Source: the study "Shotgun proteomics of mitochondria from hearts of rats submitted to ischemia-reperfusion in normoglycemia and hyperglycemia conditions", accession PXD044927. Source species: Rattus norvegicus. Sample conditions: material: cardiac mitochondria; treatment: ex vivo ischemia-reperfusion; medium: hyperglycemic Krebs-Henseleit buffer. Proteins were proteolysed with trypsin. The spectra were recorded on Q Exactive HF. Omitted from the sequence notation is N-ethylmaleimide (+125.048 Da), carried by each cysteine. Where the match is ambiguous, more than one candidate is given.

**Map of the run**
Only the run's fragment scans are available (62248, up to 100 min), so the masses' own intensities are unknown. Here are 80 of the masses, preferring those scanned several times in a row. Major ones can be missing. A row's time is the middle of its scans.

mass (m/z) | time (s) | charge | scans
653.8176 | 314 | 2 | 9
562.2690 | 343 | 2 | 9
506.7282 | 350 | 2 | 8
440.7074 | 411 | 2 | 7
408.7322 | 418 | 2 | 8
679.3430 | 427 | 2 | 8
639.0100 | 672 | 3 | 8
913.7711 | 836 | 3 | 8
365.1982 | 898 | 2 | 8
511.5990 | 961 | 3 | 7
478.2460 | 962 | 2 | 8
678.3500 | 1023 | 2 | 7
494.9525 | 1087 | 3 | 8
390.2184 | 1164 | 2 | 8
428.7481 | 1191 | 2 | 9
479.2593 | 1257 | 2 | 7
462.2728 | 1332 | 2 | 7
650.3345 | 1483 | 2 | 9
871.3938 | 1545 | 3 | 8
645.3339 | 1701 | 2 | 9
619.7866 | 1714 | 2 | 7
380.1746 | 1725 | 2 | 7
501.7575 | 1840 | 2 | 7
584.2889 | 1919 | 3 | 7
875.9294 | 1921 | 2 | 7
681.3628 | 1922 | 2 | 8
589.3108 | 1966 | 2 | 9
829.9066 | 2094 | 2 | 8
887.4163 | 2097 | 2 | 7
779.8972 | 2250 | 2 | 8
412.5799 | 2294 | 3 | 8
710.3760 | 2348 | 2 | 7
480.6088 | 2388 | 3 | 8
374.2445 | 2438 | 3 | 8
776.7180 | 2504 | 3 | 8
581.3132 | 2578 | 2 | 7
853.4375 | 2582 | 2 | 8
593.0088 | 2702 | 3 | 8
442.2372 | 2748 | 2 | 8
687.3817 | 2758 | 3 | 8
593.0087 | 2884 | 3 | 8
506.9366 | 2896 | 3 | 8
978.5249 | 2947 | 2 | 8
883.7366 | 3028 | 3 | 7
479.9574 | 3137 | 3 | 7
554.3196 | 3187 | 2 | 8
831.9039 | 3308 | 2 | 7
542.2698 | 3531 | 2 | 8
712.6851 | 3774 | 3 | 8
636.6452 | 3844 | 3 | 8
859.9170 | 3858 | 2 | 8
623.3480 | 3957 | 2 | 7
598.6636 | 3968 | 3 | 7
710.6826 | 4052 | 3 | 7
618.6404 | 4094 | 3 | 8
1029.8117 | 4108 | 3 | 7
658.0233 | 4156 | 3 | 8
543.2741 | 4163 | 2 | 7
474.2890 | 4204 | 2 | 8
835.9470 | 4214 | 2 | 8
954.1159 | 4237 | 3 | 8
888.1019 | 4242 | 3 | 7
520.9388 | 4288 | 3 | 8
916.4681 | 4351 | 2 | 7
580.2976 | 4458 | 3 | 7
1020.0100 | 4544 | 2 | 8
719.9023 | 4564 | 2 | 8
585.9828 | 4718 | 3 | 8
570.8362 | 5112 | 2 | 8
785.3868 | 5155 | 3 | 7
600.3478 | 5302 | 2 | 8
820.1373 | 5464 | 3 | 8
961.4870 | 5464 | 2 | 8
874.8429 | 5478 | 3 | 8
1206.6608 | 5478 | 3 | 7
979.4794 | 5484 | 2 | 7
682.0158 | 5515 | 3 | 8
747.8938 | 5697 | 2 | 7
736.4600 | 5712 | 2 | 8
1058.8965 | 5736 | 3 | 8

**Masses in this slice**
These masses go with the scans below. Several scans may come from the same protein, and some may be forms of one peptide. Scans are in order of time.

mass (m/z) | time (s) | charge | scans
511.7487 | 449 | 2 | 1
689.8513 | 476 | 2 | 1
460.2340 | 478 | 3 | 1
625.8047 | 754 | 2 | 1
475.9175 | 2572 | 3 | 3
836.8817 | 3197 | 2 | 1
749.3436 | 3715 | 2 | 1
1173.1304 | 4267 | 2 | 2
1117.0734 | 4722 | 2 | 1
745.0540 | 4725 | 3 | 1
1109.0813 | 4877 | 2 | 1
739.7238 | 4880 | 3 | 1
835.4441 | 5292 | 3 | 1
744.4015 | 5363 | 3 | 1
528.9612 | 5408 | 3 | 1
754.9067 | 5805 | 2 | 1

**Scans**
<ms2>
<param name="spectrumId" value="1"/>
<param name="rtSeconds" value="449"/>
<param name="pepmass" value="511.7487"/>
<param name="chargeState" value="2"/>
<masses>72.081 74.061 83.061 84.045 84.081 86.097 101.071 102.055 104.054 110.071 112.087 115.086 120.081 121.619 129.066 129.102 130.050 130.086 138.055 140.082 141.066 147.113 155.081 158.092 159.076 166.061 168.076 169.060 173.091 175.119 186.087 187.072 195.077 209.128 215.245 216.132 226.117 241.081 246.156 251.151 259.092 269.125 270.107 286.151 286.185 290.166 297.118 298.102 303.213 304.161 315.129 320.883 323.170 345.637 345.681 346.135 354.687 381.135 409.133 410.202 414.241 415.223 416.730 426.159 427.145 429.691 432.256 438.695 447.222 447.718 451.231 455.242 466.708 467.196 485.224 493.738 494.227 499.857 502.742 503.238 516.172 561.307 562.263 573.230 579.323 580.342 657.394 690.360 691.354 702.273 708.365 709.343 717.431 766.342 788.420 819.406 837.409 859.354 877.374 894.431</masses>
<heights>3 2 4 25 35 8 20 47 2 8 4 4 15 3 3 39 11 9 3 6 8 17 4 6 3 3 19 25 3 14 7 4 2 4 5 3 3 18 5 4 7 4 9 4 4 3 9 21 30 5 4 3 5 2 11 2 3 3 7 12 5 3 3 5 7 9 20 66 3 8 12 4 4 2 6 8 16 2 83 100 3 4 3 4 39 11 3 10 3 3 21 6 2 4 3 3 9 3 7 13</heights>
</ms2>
ID: QGEEFERK (99%)
From: Adenylate kinase isoenzyme 1 (Ak1, P39069)
Fragment ions:
* 147.113 = y1
* 303.213 = y2
* 432.256 = y3
* 579.323 = y4
* 290.166 = y4 2+
* 708.365 = y5
* 354.687 = y5 2+
* 837.409 = y6
* 894.431 = y7
* 447.718 = y7 2+
* 186.087 = b2
* 315.129 = b3
* 438.695 = b7 2+
* 129.102 = y1-H2O
* 130.086 = y1-NH3
* 286.185 = y2-NH3
* 414.241 = y3-H2O
* 690.360 = y5-H2O
* 345.681 = y5-H2O 2+
* 819.406 = y6-H2O
* 410.202 = y6-H2O 2+
* 168.076 = b2-H2O
* 169.060 = b2-NH3
* 297.118 = b3-H2O
* 298.102 = b3-NH3
* 426.159 = b4-H2O
* 427.145 = b4-NH3
* 573.230 = b5-H2O
* 702.273 = b6-H2O
* 859.354 = b7-NH3
* 429.691 = b7-H2O 2+
* 101.071 = a1
* 158.092 = a2
* 502.742 = precursor-H2O 2+
* 503.238 = precursor-NH3 2+
* 159.076 = int(GE-CO)
* 187.072 = int(GE)
* 241.081 = int(EE-H2O)
* 259.092 = int(EE)
* 286.151 = int(ER)
* 562.263 = int(EFER)
* 84.045 = immonium E-H2O
* 84.081 = immonium K-NH3
* 102.055 = immonium E
* 112.087 = immonium R-NH3
* 120.081 = immonium F

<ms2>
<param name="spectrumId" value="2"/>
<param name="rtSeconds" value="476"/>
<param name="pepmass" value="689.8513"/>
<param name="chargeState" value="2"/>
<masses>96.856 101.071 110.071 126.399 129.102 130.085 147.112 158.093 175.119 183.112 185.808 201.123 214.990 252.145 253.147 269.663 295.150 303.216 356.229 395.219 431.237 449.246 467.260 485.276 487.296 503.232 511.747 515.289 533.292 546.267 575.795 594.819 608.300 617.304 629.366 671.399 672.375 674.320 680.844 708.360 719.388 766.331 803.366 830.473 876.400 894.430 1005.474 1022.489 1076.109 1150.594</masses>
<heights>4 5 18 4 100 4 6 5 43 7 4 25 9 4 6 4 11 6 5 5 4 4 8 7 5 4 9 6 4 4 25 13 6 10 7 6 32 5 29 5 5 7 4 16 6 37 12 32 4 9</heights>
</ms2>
Compared with scan 1, this peptide measures about 356.21 Da heavier. The peaks in common include scan 1's y1, y2, y5 and y7.
ID: EVKQGEEFERK (99%)
From: Adenylate kinase isoenzyme 1 (Ak1, P39069)
Fragment ions:
* 147.112 = y1
* 303.216 = y2
* 708.360 = y5
* 894.430 = y7
* 1022.489 = y8
* 511.747 = y8 2+
* 1150.594 = y9
* 575.795 = y9 2+
* 485.276 = b4
* 129.102 = y1-H2O
* 130.085 = y1-NH3
* 503.232 = y8-NH3 2+
* 467.260 = b4-H2O
* 201.123 = a2
* 680.844 = precursor-H2O 2+
* 356.229 = int(VKQ)
* 101.071 = immonium Q

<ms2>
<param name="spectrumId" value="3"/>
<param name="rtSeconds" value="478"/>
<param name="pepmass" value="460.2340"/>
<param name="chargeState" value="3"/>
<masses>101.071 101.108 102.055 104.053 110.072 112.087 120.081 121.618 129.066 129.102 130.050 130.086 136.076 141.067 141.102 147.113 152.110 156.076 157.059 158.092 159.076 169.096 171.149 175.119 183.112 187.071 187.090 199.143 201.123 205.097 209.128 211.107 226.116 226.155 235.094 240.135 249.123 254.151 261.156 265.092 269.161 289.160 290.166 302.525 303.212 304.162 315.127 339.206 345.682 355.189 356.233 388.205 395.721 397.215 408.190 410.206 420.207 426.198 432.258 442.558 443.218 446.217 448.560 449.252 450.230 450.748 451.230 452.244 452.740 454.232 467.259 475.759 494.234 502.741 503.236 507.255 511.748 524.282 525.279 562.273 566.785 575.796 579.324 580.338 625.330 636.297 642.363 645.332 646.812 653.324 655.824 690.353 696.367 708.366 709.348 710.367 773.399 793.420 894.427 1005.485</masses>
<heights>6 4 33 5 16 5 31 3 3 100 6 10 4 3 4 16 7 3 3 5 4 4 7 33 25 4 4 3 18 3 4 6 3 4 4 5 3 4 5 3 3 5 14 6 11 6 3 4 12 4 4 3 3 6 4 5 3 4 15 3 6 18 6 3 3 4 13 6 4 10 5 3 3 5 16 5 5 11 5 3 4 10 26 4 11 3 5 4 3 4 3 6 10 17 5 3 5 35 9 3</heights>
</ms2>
The same neutral mass as scan 2, in a different charge state and at about the same time. Recurring here: that scan's y1, y2, y5, y7, y8 2+ and y9 2+.
ID: EVKQGEEFERK (90%)
From: Adenylate kinase isoenzyme 1 (Ak1, P39069)
Fragment ions:
* 147.113 = y1
* 303.212 = y2
* 152.110 = y2 2+
* 432.258 = y3
* 579.324 = y4
* 290.166 = y4 2+
* 708.366 = y5
* 894.427 = y7
* 511.748 = y8 2+
* 575.796 = y9 2+
* 625.330 = y10 2+
* 129.102 = y1-H2O
* 130.086 = y1-NH3
* 690.353 = y5-H2O
* 345.682 = y5-H2O 2+
* 410.206 = y6-H2O 2+
* 502.741 = y8-H2O 2+
* 503.236 = y8-NH3 2+
* 566.785 = y9-H2O 2+
* 211.107 = b2-H2O
* 339.206 = b3-H2O
* 467.259 = b4-H2O
* 524.282 = b5-H2O
* 653.324 = b6-H2O
* 102.055 = a1
* 201.123 = a2
* 454.232 = precursor-H2O 3+
* 315.127 = int(QGE)
* 101.071 = immonium Q
* 101.108 = immonium K
* 112.087 = immonium R-NH3
* 120.081 = immonium F

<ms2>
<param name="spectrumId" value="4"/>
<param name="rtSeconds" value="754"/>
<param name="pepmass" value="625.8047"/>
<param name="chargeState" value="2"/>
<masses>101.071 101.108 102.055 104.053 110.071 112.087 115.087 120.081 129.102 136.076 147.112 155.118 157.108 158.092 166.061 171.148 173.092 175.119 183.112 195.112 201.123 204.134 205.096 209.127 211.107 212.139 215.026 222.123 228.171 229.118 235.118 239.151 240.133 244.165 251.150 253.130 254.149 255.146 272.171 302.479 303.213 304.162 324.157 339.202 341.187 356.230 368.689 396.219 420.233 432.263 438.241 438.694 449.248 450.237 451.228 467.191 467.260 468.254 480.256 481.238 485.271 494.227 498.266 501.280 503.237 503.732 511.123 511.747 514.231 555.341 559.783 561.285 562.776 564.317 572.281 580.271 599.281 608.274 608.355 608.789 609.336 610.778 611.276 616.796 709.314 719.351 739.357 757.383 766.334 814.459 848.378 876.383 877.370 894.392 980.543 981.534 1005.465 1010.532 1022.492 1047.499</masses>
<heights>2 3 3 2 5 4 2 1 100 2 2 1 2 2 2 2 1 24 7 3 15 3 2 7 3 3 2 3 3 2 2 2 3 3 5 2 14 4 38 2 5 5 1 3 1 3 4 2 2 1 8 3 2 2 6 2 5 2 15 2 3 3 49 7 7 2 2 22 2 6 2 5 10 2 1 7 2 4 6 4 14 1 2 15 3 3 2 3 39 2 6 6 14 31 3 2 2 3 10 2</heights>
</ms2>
Compared with scan 3, this peptide measures about 128.09 Da lighter. Moved by the same mass, divided by the ion's charge: that scan's y4 to 451.228 (y3 here), y5 to 580.271 (y4 here), y7 to 766.334 (y6 here), y9 2+ to 511.747 (y8 2+ here), y10 2+ to 561.285 (y9 2+ here).
ID: EVKQGEEFER (99%)
From: Adenylate kinase isoenzyme 1 (Ak1, P39069)
Fragment ions:
* 175.119 = y1
* 304.162 = y2
* 451.228 = y3
* 580.271 = y4
* 709.314 = y5
* 766.334 = y6
* 894.392 = y7
* 1022.492 = y8
* 511.747 = y8 2+
* 561.285 = y9 2+
* 229.118 = b2
* 485.271 = b4
* 157.108 = y1-H2O
* 158.092 = y1-NH3
* 876.383 = y7-H2O
* 877.370 = y7-NH3
* 438.694 = y7-H2O 2+
* 1005.465 = y8-NH3
* 503.237 = y8-NH3 2+
* 211.107 = b2-H2O
* 339.202 = b3-H2O
* 467.260 = b4-H2O
* 102.055 = a1
* 201.123 = a2
* 616.796 = precursor-H2O 2+
* 356.230 = int(VKQ)
* 101.071 = immonium Q
* 101.108 = immonium K
* 112.087 = immonium R-NH3
* 120.081 = immonium F

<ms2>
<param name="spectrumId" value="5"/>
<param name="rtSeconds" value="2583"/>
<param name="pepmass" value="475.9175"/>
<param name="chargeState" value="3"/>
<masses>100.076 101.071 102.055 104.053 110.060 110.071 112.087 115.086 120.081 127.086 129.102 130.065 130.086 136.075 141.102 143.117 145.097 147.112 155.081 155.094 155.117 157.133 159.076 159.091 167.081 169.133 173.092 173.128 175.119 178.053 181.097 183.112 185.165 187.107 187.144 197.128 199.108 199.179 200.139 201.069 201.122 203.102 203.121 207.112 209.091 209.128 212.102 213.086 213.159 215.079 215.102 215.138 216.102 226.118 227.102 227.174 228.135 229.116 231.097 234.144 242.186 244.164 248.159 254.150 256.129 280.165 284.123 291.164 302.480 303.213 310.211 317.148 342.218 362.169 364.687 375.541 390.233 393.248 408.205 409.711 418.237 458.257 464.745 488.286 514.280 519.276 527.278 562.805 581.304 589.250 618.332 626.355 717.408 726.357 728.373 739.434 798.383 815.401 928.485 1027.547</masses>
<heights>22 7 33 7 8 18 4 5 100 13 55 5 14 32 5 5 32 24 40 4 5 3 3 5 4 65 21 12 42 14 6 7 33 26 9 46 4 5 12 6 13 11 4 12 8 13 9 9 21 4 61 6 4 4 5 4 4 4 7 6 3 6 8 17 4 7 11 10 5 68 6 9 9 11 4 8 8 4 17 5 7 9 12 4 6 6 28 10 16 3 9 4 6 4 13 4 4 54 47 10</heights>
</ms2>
ID: ATEPVISFYDKR (99%)
From: Adenylate kinase isoenzyme 1 (Ak1, P39069)
Fragment ions:
* 175.119 = y1
* 303.213 = y2
* 418.237 = y3
* 581.304 = y4
* 728.373 = y5
* 364.687 = y5 2+
* 815.401 = y6
* 408.205 = y6 2+
* 928.485 = y7
* 464.745 = y7 2+
* 1027.547 = y8
* 514.280 = y8 2+
* 562.805 = y9 2+
* 375.541 = y9 3+
* 173.092 = b2
* 798.383 = y6-NH3
* 618.332 = y10-H2O 2+
* 155.081 = b2-H2O
* 284.123 = b3-H2O
* 145.097 = a2
* 310.211 = int(PVI)
* 102.055 = immonium E
* 112.087 = immonium R-NH3
* 120.081 = immonium F
* 136.075 = immonium Y

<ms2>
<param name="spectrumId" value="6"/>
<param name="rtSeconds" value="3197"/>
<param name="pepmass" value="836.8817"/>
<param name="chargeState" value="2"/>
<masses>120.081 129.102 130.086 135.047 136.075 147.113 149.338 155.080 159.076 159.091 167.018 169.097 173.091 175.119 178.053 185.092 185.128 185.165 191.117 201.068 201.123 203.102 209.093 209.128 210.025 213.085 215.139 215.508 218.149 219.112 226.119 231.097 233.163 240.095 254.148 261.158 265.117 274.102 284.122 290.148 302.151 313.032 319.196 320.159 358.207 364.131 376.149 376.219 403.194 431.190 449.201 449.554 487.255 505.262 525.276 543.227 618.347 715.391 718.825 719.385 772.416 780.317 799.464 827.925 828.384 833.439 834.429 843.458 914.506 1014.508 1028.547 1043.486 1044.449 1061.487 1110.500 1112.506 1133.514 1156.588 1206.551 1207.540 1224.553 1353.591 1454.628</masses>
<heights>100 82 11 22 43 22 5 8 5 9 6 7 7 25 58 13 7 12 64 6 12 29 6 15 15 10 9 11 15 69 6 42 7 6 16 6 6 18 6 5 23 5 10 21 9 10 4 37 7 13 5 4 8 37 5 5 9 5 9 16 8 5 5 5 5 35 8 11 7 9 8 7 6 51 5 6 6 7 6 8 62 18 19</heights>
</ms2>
ID: FATEYCNTIEGTAK (99%)
From: Dynamin-1-like protein (Dnm1l, O35303)
Fragment ions:
* 147.113 = y1
* 218.149 = y2
* 319.196 = y3
* 376.219 = y4
* 505.262 = y5
* 618.347 = y6
* 719.385 = y7
* 833.439 = y8
* 1061.487 = y9
* 1224.553 = y10
* 1353.591 = y11
* 1454.628 = y12
* 219.112 = b2
* 320.159 = b3
* 449.201 = b4
* 129.102 = y1-H2O
* 130.086 = y1-NH3
* 201.123 = y2-NH3
* 358.207 = y4-H2O
* 487.255 = y5-H2O
* 1043.486 = y9-H2O
* 1044.449 = y9-NH3
* 1206.551 = y10-H2O
* 1207.540 = y10-NH3
* 718.825 = y12-H2O 2+
* 302.151 = b3-H2O
* 431.190 = b4-H2O
* 191.117 = a2
* 155.080 = int(AT-H2O)
* 159.076 = int(GT)
* 173.091 = int(AT)
* 203.102 = int(TE-CO)
* 213.085 = int(TE-H2O)
* 215.139 = int(TI)
* 231.097 = int(TE)
* 120.081 = immonium F
* 136.075 = immonium Y

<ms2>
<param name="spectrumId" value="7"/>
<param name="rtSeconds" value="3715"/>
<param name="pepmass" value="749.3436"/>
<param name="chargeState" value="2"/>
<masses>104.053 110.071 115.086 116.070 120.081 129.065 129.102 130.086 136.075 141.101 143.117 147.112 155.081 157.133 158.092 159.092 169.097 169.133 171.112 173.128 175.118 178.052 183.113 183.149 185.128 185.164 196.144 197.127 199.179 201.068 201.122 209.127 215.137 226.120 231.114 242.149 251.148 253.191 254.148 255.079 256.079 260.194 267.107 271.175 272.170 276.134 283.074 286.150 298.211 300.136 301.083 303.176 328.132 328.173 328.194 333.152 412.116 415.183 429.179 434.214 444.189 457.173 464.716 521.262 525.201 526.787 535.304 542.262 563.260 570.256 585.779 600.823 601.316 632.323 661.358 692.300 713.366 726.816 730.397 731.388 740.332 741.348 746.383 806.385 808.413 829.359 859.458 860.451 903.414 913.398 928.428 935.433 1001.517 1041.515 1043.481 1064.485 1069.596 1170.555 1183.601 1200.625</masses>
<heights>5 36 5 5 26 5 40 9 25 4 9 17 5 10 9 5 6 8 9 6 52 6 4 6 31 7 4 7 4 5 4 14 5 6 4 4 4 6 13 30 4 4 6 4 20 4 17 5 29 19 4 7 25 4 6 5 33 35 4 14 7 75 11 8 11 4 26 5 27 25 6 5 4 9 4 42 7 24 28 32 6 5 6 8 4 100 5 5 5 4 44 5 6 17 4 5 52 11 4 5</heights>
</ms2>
ID: CVELVHEEMQR (99%)
From: Dynamin-1-like protein (Dnm1l, O35303)
Fragment ions:
* 175.118 = y1
* 303.176 = y2
* 434.214 = y3
* 563.260 = y4
* 692.300 = y5
* 829.359 = y6
* 415.183 = y6 2+
* 928.428 = y7
* 464.716 = y7 2+
* 1041.515 = y8
* 521.262 = y8 2+
* 1170.555 = y9
* 585.779 = y9 2+
* 328.132 = b2
* 457.173 = b3
* 570.256 = b4
* 806.385 = b6
* 935.433 = b7
* 158.092 = y1-NH3
* 286.150 = y2-NH3
* 201.068 = a1
* 300.136 = a2
* 429.179 = a3
* 542.262 = a4
* 740.332 = precursor-H2O 2+
* 267.107 = int(HE)
* 104.053 = immonium M
* 110.071 = immonium H

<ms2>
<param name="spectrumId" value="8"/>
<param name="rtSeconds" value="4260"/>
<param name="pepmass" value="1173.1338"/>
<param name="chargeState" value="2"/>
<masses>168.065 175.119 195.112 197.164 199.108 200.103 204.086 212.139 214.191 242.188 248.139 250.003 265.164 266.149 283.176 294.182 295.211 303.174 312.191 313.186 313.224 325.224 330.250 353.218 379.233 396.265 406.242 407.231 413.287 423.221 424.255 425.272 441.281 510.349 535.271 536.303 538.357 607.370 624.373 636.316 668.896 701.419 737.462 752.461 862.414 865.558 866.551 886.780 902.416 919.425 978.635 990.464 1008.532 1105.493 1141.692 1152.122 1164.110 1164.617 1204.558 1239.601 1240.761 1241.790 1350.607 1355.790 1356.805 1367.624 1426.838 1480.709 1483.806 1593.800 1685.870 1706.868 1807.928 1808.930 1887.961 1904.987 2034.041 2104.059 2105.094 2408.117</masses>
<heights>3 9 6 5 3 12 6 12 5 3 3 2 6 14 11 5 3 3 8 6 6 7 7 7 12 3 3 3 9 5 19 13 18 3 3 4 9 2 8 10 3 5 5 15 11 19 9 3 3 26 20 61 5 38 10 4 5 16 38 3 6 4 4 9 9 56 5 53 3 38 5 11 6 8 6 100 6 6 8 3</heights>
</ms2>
ID: KIAQPTLLLYVDAGPETMTQR (99%)
From: Adenylate kinase isoenzyme 1 (Ak1, P39069)
Fragment ions:
* 175.119 = y1
* 303.174 = y2
* 535.271 = y4
* 636.316 = y5
* 862.414 = y7
* 919.425 = y8
* 990.464 = y9
* 1105.493 = y10
* 1204.558 = y11
* 1367.624 = y12
* 1480.709 = y13
* 1593.800 = y14
* 1706.868 = y15
* 1807.928 = y16
* 1904.987 = y17
* 2104.059 = y19
* 242.188 = b2
* 313.224 = b3
* 441.281 = b4
* 752.461 = b7
* 865.558 = b8
* 978.635 = b9
* 1141.692 = b10
* 1240.761 = b11
* 1355.790 = b12
* 1426.838 = b13
* 902.416 = y8-NH3
* 1350.607 = y12-NH3
* 1887.961 = y17-NH3
* 295.211 = b3-H2O
* 424.255 = b4-NH3
* 214.191 = a2
* 413.287 = a4
* 1164.110 = precursor-H2O 2+
* 1164.617 = precursor-NH3 2+
* 199.108 = int(PT)
* 200.103 = int(AQ)
* 294.182 = int(PTL-H2O)
* 312.191 = int(PTL)
* 313.186 = int(IAQ)
* 538.357 = int(PTLLL)
* 701.419 = int(PTLLLY)
* 1356.805 = b12 isotope
* 1808.930 = y16 isotope

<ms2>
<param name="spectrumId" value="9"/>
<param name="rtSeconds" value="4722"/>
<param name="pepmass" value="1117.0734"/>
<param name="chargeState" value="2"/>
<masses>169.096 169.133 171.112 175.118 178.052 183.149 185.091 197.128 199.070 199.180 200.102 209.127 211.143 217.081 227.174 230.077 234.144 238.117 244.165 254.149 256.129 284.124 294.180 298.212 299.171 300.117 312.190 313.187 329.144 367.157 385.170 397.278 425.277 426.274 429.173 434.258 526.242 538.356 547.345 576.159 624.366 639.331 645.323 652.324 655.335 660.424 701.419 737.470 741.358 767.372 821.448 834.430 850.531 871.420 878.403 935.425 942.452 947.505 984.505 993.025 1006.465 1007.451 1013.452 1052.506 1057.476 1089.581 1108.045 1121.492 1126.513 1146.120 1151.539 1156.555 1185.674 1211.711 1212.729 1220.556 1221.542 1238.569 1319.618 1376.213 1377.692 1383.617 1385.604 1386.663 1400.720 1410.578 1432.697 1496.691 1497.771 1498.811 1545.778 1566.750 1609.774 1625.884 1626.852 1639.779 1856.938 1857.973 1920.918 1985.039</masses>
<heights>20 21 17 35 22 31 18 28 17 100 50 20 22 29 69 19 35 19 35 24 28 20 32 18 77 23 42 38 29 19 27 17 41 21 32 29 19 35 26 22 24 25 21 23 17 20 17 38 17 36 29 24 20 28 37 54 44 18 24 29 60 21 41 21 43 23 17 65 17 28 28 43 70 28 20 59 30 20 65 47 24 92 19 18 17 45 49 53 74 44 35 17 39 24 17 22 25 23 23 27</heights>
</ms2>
ID: IAQPTLLLYVDAGPETM(ox)TQR (90%)
From: Adenylate kinase isoenzyme 1 (Ak1, P39069)
Fragment ions:
* 175.118 = y1
* 878.403 = y7
* 935.425 = y8
* 1006.465 = y9
* 1121.492 = y10
* 1220.556 = y11
* 1383.617 = y12
* 1496.691 = y13
* 1609.774 = y14
* 313.187 = b3
* 624.366 = b6
* 737.470 = b7
* 850.531 = b8
* 871.420 = y8-CH4SO
* 1156.555 = y11-CH4SO
* 1319.618 = y12-CH4SO
* 1432.697 = y13-CH4SO
* 1985.039 = y18-CH4SO

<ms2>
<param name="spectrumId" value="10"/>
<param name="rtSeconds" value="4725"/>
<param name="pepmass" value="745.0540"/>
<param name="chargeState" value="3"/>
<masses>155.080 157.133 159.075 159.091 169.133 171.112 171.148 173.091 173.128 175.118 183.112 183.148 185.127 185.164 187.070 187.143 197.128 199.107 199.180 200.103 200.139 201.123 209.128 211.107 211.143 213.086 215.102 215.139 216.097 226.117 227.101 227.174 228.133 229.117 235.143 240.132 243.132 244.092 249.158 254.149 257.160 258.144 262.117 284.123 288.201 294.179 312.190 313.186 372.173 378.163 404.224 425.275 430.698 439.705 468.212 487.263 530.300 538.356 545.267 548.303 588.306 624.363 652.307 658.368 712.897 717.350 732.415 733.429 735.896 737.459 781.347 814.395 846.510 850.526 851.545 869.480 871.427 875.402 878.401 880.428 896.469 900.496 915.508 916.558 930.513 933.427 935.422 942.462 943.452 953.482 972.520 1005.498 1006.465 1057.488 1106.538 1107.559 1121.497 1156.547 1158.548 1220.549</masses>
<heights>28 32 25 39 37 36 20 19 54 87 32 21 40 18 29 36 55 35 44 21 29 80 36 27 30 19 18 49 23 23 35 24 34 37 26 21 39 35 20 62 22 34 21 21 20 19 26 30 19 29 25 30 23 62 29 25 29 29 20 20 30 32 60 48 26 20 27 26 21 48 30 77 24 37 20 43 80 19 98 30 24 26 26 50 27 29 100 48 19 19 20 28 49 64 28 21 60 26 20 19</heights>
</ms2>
The same neutral mass as scan 9, in a different charge state and at about the same time. The peaks in common include that scan's b7, b8, y1, y7, y8, y9, y10 and y11.
ID: IAQPTLLLYVDAGPETM(ox)TQR (99%)
From: Adenylate kinase isoenzyme 1 (Ak1, P39069)
Fragment ions:
* 175.118 = y1
* 404.224 = y3
* 652.307 = y5
* 781.347 = y6
* 878.401 = y7
* 439.705 = y7 2+
* 935.422 = y8
* 468.212 = y8 2+
* 1006.465 = y9
* 1121.497 = y10
* 1220.549 = y11
* 185.127 = b2
* 313.186 = b3
* 624.363 = b6
* 737.459 = b7
* 850.526 = b8
* 487.263 = y4-CH4SO
* 588.306 = y5-CH4SO
* 717.350 = y6-CH4SO
* 430.698 = y7-H2O 2+
* 871.427 = y8-CH4SO
* 942.462 = y9-CH4SO
* 1057.488 = y10-CH4SO
* 1156.547 = y11-CH4SO
* 157.133 = a2
* 226.117 = int(AGP)
* 244.092 = int(DAG)
* 284.123 = int(GPE)
* 294.179 = int(PTL-H2O)
* 312.190 = int(PTL)
* 378.163 = int(YVD)
* 425.275 = int(PTLL)
* 538.356 = int(PTLLL)

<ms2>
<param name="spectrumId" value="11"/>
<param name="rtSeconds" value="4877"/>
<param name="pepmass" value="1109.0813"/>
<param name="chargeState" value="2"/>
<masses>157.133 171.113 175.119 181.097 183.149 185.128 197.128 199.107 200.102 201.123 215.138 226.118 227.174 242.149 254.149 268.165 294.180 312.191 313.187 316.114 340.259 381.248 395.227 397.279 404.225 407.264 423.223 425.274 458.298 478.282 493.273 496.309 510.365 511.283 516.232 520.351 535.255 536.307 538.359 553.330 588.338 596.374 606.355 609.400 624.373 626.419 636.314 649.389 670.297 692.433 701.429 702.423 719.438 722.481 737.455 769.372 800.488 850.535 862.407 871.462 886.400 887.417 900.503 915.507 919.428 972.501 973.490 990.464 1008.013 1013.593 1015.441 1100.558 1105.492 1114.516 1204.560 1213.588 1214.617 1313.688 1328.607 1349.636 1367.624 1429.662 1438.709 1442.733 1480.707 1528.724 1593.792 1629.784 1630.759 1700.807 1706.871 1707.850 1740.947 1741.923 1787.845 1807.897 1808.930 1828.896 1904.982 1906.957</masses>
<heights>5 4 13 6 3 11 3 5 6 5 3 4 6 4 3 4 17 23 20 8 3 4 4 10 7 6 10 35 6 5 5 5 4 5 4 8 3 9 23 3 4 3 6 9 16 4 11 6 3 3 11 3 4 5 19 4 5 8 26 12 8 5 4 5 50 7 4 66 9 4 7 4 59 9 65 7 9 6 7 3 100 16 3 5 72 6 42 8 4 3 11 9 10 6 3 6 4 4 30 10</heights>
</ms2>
Compared with scan 9, the neutral mass is about 15.98 Da lighter. The peaks in common include that scan's b3, b6, b7, b8 and y1. Shifted by that mass: that scan's y7 to 862.407, y8 to 919.428, y9 to 990.464, y10 to 1105.492, y11 to 1204.560.
ID: IAQPTLLLYVDAGPETMTQR (99%)
From: Adenylate kinase isoenzyme 1 (Ak1, P39069)
Fragment ions:
* 175.119 = y1
* 404.225 = y3
* 636.314 = y5
* 862.407 = y7
* 919.428 = y8
* 990.464 = y9
* 1105.492 = y10
* 1204.560 = y11
* 1367.624 = y12
* 1480.707 = y13
* 1593.792 = y14
* 1706.871 = y15
* 1904.982 = y17
* 185.128 = b2
* 313.187 = b3
* 511.283 = b5
* 624.373 = b6
* 737.455 = b7
* 850.535 = b8
* 1013.593 = b9
* 1008.013 = y18-H2O 2+
* 493.273 = b5-H2O
* 606.355 = b6-H2O
* 719.438 = b7-H2O
* 157.133 = a2
* 596.374 = a6
* 1100.558 = precursor-NH3 2+
* 171.113 = int(PT-CO)
* 181.097 = int(PT-H2O)
* 197.128 = int(TL-H2O)
* 199.107 = int(PT)
* 200.102 = int(AQ)
* 215.138 = int(TL)
* 226.118 = int(QP)
* 227.174 = int(LL)
* 294.180 = int(PTL-H2O)
* 312.191 = int(PTL)
* 340.259 = int(LLL)
* 425.274 = int(PTLL)
* 538.359 = int(PTLLL)

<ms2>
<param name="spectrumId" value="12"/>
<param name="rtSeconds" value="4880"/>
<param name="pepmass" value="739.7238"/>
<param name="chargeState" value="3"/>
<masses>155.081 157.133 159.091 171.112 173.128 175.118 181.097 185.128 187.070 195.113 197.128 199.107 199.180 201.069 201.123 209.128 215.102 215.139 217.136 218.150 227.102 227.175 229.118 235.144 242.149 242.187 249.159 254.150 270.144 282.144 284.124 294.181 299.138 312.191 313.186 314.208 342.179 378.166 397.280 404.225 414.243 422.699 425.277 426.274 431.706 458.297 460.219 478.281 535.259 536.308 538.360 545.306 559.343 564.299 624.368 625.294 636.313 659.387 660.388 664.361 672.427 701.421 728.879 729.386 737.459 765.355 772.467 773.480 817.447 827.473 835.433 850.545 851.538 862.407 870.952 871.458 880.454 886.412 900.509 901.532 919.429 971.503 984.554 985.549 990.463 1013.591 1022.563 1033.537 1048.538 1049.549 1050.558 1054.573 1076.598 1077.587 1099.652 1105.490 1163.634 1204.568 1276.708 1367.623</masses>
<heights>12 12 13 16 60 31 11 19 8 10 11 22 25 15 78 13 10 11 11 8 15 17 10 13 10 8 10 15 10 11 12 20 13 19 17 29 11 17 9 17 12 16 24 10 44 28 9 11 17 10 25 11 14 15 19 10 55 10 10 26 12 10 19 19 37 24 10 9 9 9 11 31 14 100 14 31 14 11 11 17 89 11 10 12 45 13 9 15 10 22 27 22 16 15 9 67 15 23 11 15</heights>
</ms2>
Same neutral mass as scan 11, in a different charge state and at about the same time. Recurring here: that scan's y3, y5, y7, y8, y9, y10, y11 and y12.
ID: IAQPTLLLYVDAGPETMTQR (99%)
From: Adenylate kinase isoenzyme 1 (Ak1, P39069)
Fragment ions:
* 175.118 = y1
* 404.225 = y3
* 535.259 = y4
* 636.313 = y5
* 765.355 = y6
* 862.407 = y7
* 431.706 = y7 2+
* 919.429 = y8
* 460.219 = y8 2+
* 990.463 = y9
* 1105.490 = y10
* 1204.568 = y11
* 1367.623 = y12
* 185.128 = b2
* 313.186 = b3
* 624.368 = b6
* 737.459 = b7
* 850.545 = b8
* 1013.591 = b9
* 422.699 = y7-H2O 2+
* 157.133 = a2
* 284.124 = int(GPE)
* 294.181 = int(PTL-H2O)
* 312.191 = int(PTL)
* 378.166 = int(YVD)
* 425.277 = int(PTLL)
* 538.360 = int(PTLLL)
* 701.421 = int(PTLLLY)

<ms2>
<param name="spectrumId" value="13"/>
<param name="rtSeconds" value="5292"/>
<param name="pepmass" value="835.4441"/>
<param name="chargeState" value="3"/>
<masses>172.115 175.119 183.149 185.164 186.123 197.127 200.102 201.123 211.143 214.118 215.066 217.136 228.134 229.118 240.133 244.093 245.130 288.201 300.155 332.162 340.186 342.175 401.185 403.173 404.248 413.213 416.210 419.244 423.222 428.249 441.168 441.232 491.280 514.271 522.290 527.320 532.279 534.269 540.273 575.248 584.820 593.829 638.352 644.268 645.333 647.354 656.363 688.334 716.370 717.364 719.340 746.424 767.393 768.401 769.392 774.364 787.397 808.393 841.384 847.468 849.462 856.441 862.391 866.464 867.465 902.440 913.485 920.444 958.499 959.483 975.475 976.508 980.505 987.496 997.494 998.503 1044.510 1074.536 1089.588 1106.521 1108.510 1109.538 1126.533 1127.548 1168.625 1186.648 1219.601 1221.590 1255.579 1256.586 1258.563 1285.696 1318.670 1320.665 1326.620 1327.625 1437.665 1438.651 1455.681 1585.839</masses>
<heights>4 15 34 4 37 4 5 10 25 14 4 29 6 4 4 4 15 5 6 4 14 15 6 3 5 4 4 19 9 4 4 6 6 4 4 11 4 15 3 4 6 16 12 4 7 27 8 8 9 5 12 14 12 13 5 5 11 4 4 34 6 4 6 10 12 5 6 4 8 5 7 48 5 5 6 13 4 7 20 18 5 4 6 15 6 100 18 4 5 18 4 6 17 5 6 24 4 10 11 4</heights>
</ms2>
ID: MLSSIMEKGELVPLETVLDMLR (99%)
From: Adenylate kinase isoenzyme 1 (Ak1, P39069)
Fragment ions:
* 175.119 = y1
* 288.201 = y2
* 419.244 = y3
* 534.269 = y4
* 647.354 = y5
* 746.424 = y6
* 847.468 = y7
* 976.508 = y8
* 1089.588 = y9
* 1186.648 = y10
* 593.829 = y10 2+
* 245.130 = b2
* 332.162 = b3
* 532.279 = b5
* 920.444 = b8
* 1106.521 = b10
* 1219.601 = b11
* 1318.670 = b12
* 958.499 = y8-H2O
* 1168.625 = y10-H2O
* 584.820 = y10-H2O 2+
* 401.185 = b4-H2O
* 514.271 = b5-H2O
* 902.440 = b8-H2O
* 217.136 = a2
* 183.149 = int(PL-CO)
* 186.123 = int(KG)
* 197.127 = int(VP)
* 201.123 = int(LS)
* 211.143 = int(PL)
* 229.118 = int(LD)
* 300.155 = int(GEL)
* 340.186 = int(PLE)
* 428.249 = int(KGEL)
* 441.232 = int(PLET)
Likely also present: NVQAEEMVEFSSGLK, 2+, precursor 834.40. Ions: b2 214.118, b3 342.175, y4 404.248, b4 413.213, y5 491.280, y6 638.352, y7 767.393, y8 866.464, y9 997.494, y11 1255.579, y12 1326.620

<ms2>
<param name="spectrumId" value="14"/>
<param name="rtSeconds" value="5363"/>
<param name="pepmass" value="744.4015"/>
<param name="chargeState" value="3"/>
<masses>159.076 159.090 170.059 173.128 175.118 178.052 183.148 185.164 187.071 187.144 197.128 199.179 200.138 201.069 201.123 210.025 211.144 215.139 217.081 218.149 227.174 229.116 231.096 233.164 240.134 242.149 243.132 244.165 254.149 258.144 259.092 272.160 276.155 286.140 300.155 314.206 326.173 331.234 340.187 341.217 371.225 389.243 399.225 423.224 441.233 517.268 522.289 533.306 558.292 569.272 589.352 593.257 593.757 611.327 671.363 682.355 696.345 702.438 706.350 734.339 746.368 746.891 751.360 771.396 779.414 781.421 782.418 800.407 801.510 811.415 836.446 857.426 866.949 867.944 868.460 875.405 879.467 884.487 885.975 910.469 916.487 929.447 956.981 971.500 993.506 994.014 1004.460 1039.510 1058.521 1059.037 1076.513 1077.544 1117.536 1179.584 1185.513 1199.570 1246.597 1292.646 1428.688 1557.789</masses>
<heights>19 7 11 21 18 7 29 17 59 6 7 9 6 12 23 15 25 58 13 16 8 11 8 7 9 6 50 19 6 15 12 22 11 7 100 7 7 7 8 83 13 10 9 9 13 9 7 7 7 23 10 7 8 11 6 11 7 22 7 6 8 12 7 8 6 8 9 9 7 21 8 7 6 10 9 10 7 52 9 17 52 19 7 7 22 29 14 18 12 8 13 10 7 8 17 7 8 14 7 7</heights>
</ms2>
ID: GELVPLETVLDM(ox)LRDAMLAK via the M+1 peak (95%)
From: Adenylate kinase isoenzyme 1 (Ak1, P39069)
Fragment ions:
* 218.149 = y2
* 331.234 = y3
* 533.306 = y5
* 1179.584 = y10
* 1292.646 = y11
* 746.891 = y13 2+
* 811.415 = y14 2+
* 867.944 = y15 2+
* 916.487 = y16 2+
* 187.071 = b2
* 300.155 = b3
* 399.225 = b4
* 200.138 = y2-H2O
* 201.123 = y2-NH3
* 314.206 = y3-NH3
* 779.414 = y14-CH4SO 2+
* 884.487 = y16-CH4SO 2+
* 159.076 = a2
* 272.160 = a3
* 371.225 = a4
* 340.187 = int(PLE)
* 441.233 = int(PLET)

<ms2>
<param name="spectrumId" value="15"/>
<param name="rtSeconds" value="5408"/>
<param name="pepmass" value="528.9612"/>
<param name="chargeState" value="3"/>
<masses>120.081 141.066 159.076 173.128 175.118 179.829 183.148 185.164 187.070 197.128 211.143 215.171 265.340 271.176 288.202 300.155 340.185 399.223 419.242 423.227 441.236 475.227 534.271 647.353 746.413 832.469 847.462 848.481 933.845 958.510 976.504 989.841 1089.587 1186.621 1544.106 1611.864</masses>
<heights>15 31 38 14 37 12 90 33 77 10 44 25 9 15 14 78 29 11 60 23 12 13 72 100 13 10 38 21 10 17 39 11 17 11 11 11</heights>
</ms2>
Compared with scan 13, this peptide measures about 919.45 Da lighter. The peaks in common include scan 13's y2, y3, y4, y5, y6, y7, y8 and y9. Moved by the same mass: that scan's b10 to 187.070 (b2 here), b11 to 300.155 (b3 here), b12 to 399.223 (b4 here).
ID: GELVPLETVLDMLR (99%)
From: Adenylate kinase isoenzyme 1 (Ak1, P39069)
Fragment ions:
* 175.118 = y1
* 288.202 = y2
* 419.242 = y3
* 534.271 = y4
* 647.353 = y5
* 746.413 = y6
* 847.462 = y7
* 976.504 = y8
* 1089.587 = y9
* 187.070 = b2
* 300.155 = b3
* 399.223 = b4
* 271.176 = y2-NH3
* 958.510 = y8-H2O
* 159.076 = a2
* 183.148 = int(PL-CO)
* 197.128 = int(VP)
* 211.143 = int(PL)
* 340.185 = int(PLE)
* 441.236 = int(PLET)

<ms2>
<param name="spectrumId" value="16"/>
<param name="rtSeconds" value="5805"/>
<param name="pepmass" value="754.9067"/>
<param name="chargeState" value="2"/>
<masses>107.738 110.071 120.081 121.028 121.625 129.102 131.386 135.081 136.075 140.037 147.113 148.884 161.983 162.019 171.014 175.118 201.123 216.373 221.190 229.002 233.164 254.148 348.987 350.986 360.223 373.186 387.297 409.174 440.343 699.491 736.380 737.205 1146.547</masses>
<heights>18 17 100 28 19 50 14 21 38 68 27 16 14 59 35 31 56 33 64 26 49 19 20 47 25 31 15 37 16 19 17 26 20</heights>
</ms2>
ID: not identified

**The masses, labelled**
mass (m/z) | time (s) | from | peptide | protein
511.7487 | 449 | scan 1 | QGEEFERK | Ak1
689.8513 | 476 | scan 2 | EVKQGEEFERK | Ak1
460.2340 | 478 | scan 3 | EVKQGEEFERK | Ak1
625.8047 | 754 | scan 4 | EVKQGEEFER | Ak1
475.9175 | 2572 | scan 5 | ATEPVISFYDKR | Ak1
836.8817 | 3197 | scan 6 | FATEYCNTIEGTAK | Dnm1l
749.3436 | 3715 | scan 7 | CVELVHEEMQR | Dnm1l
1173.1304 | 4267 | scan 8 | KIAQPTLLLYVDAGPETMTQR | Ak1
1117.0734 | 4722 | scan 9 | IAQPTLLLYVDAGPETM(ox)TQR | Ak1
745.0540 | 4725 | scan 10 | IAQPTLLLYVDAGPETM(ox)TQR | Ak1
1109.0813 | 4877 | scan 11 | IAQPTLLLYVDAGPETMTQR | Ak1
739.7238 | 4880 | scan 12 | IAQPTLLLYVDAGPETMTQR | Ak1
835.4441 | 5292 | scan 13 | MLSSIMEKGELVPLETVLDMLR | Ak1
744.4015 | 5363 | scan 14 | GELVPLETVLDM(ox)LRDAMLAK via the M+1 peak | Ak1
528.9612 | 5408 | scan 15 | GELVPLETVLDMLR | Ak1
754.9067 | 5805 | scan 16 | unknown | -

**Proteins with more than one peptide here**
- Scans 1, 2, 3, 4, 5, 8, 9, 10, 11, 12, 13, 14 and 15: 9 peptides of Adenylate kinase isoenzyme 1 (Ak1, P39069). These scans cover residues 56-83, 98-128 and 156-167 of its 194 residues.
- Scans 6 and 7: 2 peptides of Dynamin-1-like protein (Dnm1l, O35303). These scans cover residues 353-366 and 444-454 of its 755 residues.